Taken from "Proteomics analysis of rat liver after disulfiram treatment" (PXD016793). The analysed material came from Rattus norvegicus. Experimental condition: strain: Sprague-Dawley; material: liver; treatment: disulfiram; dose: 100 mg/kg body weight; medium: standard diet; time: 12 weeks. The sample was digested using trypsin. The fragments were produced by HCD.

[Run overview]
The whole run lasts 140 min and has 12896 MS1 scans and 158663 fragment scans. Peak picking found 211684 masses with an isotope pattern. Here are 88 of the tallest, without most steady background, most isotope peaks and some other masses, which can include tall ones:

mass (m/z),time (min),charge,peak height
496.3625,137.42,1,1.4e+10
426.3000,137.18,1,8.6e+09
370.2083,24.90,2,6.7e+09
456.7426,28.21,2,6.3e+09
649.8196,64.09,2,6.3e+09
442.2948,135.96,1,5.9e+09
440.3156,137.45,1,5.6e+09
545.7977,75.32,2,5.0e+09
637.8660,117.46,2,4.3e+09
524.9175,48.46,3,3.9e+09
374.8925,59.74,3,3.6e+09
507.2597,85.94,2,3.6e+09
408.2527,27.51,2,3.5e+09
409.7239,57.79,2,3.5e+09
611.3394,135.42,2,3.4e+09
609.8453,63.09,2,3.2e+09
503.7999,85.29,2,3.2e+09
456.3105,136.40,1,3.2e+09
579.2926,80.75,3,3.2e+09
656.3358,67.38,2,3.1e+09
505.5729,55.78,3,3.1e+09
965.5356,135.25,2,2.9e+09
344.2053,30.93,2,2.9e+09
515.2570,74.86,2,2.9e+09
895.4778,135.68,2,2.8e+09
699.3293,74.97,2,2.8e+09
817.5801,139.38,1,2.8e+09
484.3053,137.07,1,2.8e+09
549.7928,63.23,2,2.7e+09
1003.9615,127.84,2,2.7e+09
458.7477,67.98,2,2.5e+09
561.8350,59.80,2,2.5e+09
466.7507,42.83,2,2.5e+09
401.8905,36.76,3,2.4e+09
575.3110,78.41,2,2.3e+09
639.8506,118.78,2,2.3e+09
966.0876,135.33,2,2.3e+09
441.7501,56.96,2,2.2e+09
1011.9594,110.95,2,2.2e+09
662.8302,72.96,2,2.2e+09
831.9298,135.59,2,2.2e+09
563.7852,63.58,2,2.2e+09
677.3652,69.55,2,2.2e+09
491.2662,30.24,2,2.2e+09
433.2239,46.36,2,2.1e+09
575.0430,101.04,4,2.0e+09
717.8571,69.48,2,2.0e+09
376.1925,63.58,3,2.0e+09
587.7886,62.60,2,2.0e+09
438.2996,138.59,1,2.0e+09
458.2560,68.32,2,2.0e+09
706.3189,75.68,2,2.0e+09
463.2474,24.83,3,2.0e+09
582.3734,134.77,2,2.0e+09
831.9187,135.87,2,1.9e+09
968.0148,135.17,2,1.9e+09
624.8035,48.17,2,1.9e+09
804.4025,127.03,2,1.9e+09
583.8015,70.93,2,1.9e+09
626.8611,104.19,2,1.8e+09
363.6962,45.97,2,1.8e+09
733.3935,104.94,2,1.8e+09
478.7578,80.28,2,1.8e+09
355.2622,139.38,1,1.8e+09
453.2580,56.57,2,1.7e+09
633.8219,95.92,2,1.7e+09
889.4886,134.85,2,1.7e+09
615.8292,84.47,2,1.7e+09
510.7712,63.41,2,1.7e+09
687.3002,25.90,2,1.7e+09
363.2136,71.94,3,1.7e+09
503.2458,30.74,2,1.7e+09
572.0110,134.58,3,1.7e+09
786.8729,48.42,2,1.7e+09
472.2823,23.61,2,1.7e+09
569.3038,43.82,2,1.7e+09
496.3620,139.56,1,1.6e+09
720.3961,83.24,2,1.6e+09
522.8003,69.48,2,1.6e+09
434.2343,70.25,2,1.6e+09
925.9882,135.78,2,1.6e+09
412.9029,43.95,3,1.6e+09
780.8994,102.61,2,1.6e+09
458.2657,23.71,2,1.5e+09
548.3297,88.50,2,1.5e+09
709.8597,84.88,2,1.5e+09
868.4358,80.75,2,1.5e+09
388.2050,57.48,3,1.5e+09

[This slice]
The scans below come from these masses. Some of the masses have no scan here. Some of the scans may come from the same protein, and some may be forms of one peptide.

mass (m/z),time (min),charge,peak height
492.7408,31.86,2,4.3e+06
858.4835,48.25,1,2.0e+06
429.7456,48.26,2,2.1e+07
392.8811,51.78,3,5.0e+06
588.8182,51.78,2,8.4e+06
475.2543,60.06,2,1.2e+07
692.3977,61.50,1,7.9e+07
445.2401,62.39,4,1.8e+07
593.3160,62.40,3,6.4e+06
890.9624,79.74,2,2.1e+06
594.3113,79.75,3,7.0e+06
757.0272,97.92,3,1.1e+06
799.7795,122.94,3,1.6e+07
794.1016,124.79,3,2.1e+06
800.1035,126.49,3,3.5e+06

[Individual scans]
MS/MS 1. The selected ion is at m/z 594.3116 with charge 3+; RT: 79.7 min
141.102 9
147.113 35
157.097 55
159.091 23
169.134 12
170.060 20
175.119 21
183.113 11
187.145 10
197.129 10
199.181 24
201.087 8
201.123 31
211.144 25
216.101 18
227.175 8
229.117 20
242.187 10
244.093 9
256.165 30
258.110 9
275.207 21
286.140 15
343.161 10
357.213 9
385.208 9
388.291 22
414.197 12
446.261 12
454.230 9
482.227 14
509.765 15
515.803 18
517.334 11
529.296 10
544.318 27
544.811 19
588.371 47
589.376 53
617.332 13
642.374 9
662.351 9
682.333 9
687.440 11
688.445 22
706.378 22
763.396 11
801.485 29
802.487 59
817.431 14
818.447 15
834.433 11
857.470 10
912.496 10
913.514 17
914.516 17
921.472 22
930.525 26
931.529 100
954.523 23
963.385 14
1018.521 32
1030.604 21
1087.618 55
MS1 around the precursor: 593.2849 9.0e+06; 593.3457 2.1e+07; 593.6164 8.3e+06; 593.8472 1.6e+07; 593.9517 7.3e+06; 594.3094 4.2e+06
Fragment matches:
147.11	y1
446.26	y4
706.38	y6
834.43	y7
921.47	y8
1018.52	y9
509.77	y9++
662.35	b5
763.40	b6
529.30	y5-CH4SO
857.47	y8-CH4SO
954.52	y9-CH4SO
Possible identities:
1. YKEQLTPSQLM[+15.9949]GLEK - probable
Protein: Transcription factor A, mitochondrial (Tfam, Q91ZW1)

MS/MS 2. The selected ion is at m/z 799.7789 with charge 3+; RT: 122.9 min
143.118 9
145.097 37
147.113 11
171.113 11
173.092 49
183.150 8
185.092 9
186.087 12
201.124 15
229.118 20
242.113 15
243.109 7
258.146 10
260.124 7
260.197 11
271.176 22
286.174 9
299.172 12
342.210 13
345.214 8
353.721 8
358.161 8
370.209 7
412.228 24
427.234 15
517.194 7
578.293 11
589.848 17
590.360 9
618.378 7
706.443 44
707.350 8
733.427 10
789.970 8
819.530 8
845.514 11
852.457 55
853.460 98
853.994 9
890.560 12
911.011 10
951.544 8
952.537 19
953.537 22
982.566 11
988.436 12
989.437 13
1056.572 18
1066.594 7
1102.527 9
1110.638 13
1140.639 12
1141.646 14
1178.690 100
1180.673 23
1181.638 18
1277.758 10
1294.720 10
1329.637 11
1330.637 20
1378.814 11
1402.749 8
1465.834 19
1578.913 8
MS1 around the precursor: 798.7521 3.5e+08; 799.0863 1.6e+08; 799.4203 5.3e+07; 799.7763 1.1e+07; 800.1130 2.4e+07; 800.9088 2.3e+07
Fragment matches:
147.11	y1
260.20	y2
618.38	y6
845.51	y8
982.57	y9
1178.69	y11
589.85	y11++
1277.76	y12
1378.81	y13
1465.83	y14
733.43	y14++
1578.91	y15
789.97	y15++
853.99	y17++
911.01	y18++
1056.57	y21++
173.09	b2
286.17	b3
145.10	a2
243.11	internal-NGA
258.15	internal-IGS
Possible identities:
1. TAIGSFNGALSTVPVHNLGTTVIK - secure
Protein: Acetyl-CoA acetyltransferase, cytosolic (Acat2, Q5XI22)
Likely also present: TTGIVM[+15.9949]DSGDGVTHTVPIYEGYALPHAILR/4 at m/z 800.66, with b3 260.12, y8 890.56, y10 1110.64, y12 1402.75

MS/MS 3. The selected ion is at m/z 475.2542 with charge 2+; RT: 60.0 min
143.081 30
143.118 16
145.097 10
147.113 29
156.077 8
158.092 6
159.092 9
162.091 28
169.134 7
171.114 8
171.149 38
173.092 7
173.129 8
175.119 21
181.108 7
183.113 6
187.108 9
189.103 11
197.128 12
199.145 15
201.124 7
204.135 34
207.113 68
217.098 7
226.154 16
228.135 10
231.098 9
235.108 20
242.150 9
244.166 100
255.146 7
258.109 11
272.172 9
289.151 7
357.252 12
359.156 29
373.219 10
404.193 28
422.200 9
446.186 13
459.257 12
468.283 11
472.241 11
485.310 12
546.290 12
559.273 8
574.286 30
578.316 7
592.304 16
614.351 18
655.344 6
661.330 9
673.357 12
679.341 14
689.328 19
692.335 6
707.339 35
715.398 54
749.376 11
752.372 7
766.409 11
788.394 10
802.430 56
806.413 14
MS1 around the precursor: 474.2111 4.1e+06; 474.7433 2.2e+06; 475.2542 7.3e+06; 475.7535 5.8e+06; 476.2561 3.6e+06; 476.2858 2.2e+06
Fragment matches:
147.11	y1
244.17	y2
357.25	y3
485.31	y4
614.35	y5
715.40	y6
802.43	y7
235.11	b2
226.15	y2-H2O
468.28	y4-NH3
217.10	b2-H2O
207.11	a2
359.16	internal-TEQ
446.19	internal-STEQ
472.24	internal-TEQL
Possible identities:
1. FSTEQLPK - secure
Protein: Transcription factor A, mitochondrial (Tfam, Q91ZW1)

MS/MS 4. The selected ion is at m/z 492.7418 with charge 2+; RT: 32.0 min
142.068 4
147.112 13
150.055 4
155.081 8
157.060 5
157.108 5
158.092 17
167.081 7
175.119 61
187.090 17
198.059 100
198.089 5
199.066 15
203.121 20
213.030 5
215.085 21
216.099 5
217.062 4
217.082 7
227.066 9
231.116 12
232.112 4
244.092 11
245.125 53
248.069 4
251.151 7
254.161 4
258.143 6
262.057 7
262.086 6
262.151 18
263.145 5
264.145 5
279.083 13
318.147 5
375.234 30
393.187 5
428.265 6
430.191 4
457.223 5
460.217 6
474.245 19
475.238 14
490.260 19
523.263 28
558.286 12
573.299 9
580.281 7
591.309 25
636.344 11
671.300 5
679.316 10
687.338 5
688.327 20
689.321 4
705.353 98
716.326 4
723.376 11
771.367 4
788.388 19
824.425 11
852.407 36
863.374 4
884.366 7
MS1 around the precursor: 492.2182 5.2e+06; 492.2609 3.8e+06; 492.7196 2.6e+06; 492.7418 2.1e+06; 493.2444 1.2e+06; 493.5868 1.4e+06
Fragment matches:
254.16	b2
523.26	b5
636.34	b6
723.38	b7
244.09	y2-H2O
Possible identities:
1. RPPGDISEN - probable
Protein: Transcription factor A, mitochondrial (Tfam, Q91ZW1)
Likely also present: M[+15.9949]MNTDLSR/2 at m/z 492.22, with y1 175.12, y2 262.15, b2 279.08, y3 375.23, y4 490.26, y5 591.31, y6 705.35

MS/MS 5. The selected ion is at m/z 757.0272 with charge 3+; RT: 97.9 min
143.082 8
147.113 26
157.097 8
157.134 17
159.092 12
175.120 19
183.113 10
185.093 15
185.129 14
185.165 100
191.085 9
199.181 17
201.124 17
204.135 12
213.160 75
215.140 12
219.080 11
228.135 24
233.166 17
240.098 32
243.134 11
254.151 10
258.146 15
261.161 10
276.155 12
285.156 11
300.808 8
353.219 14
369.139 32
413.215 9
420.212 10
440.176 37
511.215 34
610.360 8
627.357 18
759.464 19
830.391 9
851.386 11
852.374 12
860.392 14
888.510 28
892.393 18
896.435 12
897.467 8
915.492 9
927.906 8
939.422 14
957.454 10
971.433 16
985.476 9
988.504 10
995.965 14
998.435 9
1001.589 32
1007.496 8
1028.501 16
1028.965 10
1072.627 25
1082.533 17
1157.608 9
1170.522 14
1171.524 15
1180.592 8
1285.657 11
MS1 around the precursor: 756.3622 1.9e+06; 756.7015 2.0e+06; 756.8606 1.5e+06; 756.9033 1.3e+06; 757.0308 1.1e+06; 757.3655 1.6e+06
Fragment matches: no assignments
Possible identities: unassigned

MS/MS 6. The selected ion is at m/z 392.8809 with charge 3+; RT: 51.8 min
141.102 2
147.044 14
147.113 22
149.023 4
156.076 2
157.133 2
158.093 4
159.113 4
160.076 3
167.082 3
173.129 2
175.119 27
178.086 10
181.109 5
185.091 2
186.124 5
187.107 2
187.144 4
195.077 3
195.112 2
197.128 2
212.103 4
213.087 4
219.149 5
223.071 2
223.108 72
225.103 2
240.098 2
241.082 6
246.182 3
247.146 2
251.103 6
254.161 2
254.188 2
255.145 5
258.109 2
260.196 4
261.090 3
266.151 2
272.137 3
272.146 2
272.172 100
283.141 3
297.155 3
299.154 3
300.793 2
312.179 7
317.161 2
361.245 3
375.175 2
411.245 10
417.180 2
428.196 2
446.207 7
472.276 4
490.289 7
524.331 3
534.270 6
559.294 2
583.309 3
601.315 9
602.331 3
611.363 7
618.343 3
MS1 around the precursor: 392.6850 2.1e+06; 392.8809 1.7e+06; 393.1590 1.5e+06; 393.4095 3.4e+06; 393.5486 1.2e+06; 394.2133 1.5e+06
Fragment matches:
147.11	y1
260.20	y2
361.25	y3
490.29	y4
618.34	y5
186.12	b2
317.16	b3
446.21	b4
559.29	b5
472.28	y4-H2O
601.32	y5-NH3
299.15	b3-H2O
428.20	b4-H2O
Possible identities:
1. GKMELQETIK - secure
Protein: NADH dehydrogenase [ubiquinone] 1 alpha subcomplex subunit 6 (Ndufa6, D4A3V2)

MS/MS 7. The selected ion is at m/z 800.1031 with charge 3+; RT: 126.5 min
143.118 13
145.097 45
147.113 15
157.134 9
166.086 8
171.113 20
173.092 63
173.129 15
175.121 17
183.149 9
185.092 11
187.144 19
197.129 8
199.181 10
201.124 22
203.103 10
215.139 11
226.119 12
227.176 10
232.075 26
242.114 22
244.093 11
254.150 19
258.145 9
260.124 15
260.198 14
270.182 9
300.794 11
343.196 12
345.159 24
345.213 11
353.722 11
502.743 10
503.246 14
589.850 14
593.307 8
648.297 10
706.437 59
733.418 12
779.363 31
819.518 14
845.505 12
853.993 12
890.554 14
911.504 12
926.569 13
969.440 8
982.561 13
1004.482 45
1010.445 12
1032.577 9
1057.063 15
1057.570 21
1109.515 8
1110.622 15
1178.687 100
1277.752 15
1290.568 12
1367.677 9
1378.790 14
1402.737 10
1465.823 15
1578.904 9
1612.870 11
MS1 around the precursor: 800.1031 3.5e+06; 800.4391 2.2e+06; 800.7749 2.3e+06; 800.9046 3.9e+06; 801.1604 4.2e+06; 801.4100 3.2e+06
Relative to scan 2, this peptide measures about 0.97 Da heavier. The peaks in common include scan 2's y11, y11++, y12, y13, y14, y14++, y15 and y17++. Moved by the same mass, divided by the ion's charge: that scan's y18++ to 911.50, y21++ to 1057.06.
Fragment matches:
147.11	y1
260.20	y2
845.51	y8
982.56	y9
1178.69	y11
589.85	y11++
1277.75	y12
1378.79	y13
1465.82	y14
733.42	y14++
1578.90	y15
853.99	y17++
911.50	y18++
1057.06	y21++
173.09	b2
343.20	b4
145.10	a2
242.11	internal-GTT-H2O
244.09	internal-N[+0.9840]GA
258.15	internal-IGS
260.12	internal-GTT
1057.57	y21++ 13C
Possible identities:
1. TAIGSFN[+0.9840]GALSTVPVHNLGTTVIK - secure
Protein: Acetyl-CoA acetyltransferase, cytosolic (Acat2, Q5XI22)

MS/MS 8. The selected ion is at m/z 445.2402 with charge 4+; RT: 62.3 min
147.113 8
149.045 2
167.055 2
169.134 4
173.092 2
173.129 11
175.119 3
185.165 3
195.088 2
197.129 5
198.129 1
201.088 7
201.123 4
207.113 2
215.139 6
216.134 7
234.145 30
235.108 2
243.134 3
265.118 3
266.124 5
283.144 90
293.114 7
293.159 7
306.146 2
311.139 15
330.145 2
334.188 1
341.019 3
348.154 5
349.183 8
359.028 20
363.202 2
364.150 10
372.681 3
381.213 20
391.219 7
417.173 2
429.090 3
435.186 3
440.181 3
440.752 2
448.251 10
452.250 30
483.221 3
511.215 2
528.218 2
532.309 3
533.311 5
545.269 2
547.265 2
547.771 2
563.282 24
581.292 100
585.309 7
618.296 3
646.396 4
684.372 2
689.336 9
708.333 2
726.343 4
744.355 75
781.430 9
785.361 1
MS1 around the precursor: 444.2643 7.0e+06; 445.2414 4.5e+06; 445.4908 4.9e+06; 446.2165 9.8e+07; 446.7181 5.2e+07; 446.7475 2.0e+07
Fragment matches:
175.12	y1
349.18	y3
448.25	y4
585.31	y5
293.16	y5++
684.37	y6
781.43	y7
391.22	y7++
440.75	y8++
266.12	b3
528.22	b5
785.36	b7
Possible identities:
1. AGHFDKEIVPVHVSSR - probable
Protein: Acetyl-CoA acetyltransferase, cytosolic (Acat2, Q5XI22)
Likely also present: FYEAFSK/2 at m/z 446.22, with y1 147.11, y2 234.15, b2 311.14, y3 381.21, b3 440.18, y4 452.25, b4 511.22, y5 581.29, y6 744.36

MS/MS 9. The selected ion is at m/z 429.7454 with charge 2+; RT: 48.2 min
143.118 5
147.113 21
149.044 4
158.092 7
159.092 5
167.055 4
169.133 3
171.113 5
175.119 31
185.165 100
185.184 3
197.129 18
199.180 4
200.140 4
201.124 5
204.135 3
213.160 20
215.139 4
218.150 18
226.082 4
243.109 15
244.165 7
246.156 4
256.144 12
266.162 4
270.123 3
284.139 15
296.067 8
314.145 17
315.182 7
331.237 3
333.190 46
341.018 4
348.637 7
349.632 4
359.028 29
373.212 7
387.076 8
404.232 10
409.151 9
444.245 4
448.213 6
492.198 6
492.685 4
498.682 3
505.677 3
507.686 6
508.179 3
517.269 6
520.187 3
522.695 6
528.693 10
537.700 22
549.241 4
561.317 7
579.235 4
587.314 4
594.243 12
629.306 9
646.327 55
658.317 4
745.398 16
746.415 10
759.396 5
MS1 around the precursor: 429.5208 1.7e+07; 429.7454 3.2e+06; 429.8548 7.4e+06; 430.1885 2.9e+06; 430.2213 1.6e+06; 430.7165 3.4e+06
Fragment matches:
147.11	y1
333.19	y2
404.23	y3
646.33	y5
745.40	y6
213.16	b2
315.18	y2-H2O
629.31	y5-NH3
185.17	a2
243.11	internal-NQ
314.15	internal-NQA
159.09	immonium W
Possible identities:
1. LVNQAWK - probable
Protein: Transcription factor A, mitochondrial (Tfam, Q91ZW1)

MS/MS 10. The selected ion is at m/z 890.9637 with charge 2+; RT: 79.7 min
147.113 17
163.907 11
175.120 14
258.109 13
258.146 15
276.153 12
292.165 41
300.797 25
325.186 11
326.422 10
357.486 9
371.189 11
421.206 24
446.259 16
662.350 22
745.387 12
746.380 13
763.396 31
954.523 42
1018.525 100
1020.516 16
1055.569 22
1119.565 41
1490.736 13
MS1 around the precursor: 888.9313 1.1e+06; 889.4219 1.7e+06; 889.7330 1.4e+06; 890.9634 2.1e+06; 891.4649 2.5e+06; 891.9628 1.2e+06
Same neutral mass as scan 1, in a different charge state and at about the same time. Recurring here: that scan's b5, b6, y1, y4 and y9.
Fragment matches:
147.11	y1
276.15	y2
446.26	y4
1018.53	y9
1119.57	y10
745.39	y13++
292.17	b2
421.21	b3
662.35	b5
763.40	b6
258.15	y2-H2O
954.52	y9-CH4SO
1055.57	y10-CH4SO
746.38	b6-NH3
258.11	internal-EQ
371.19	internal-EQL
Possible identities:
1. YKEQLTPSQLM[+15.9949]GLEK - secure
Protein: Transcription factor A, mitochondrial (Tfam, Q91ZW1)

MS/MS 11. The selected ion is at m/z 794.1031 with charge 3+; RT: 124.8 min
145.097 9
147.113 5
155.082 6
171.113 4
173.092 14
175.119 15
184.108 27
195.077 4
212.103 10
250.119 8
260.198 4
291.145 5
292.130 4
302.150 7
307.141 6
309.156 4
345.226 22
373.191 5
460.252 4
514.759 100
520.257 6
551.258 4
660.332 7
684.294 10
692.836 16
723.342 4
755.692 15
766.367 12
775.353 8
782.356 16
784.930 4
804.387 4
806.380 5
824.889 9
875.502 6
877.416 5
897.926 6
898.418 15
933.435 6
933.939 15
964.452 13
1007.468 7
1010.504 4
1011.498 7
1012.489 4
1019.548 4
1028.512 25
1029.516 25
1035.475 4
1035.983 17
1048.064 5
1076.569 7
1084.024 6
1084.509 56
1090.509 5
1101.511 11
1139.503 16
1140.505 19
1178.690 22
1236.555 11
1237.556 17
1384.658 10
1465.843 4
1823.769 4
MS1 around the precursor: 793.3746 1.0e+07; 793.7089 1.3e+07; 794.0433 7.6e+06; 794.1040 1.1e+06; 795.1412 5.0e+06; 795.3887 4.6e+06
Fragment matches:
147.11	y1
260.20	y2
1178.69	y11
1465.84	y14
1019.55	y20++
1048.06	y21++
173.09	b2
155.08	b2-H2O
898.42	b10-NH3
145.10	a2
Possible identities:
1. TAIGSFN[-17.0265]GALSTVPVHNLGTTVIK - outside chance
Protein: Acetyl-CoA acetyltransferase, cytosolic (Acat2, Q5XI22), if the peptide is right

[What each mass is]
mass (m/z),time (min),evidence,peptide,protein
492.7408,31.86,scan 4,RPPGDISEN,Tfam
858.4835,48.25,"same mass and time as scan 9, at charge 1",LVNQAWK,Tfam
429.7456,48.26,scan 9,LVNQAWK,Tfam
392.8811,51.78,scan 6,GKMELQETIK,Ndufa6
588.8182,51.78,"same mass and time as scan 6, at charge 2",GKMELQETIK,Ndufa6
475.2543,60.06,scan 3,FSTEQLPK,Tfam
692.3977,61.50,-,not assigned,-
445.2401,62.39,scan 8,AGHFDKEIVPVHVSSR,Acat2
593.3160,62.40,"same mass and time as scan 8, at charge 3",AGHFDKEIVPVHVSSR,Acat2
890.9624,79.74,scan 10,YKEQLTPSQLM[+15.9949]GLEK,Tfam
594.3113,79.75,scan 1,YKEQLTPSQLM[+15.9949]GLEK,Tfam
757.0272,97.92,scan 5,not assigned,-
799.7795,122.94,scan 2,TAIGSFNGALSTVPVHNLGTTVIK,Acat2
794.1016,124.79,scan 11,TAIGSFN[-17.0265]GALSTVPVHNLGTTVIK (only a guess),"Acat2, if the peptide is right"
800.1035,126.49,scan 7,TAIGSFN[+0.9840]GALSTVPVHNLGTTVIK,Acat2

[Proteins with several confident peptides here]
- Scans 1, 3, 4, 9 and 10: 4 peptides of Transcription factor A, mitochondrial (Tfam, Q91ZW1). These scans cover residues 59-66, 116-130, 183-189 and 236-244 of its 244 residues.
- Scans 2, 7 and 8: 2 peptides of Acetyl-CoA acetyltransferase, cytosolic (Acat2, Q5XI22). These scans cover residues 16-39 and 195-210 of its 397 residues. Scan 11 may belong here too.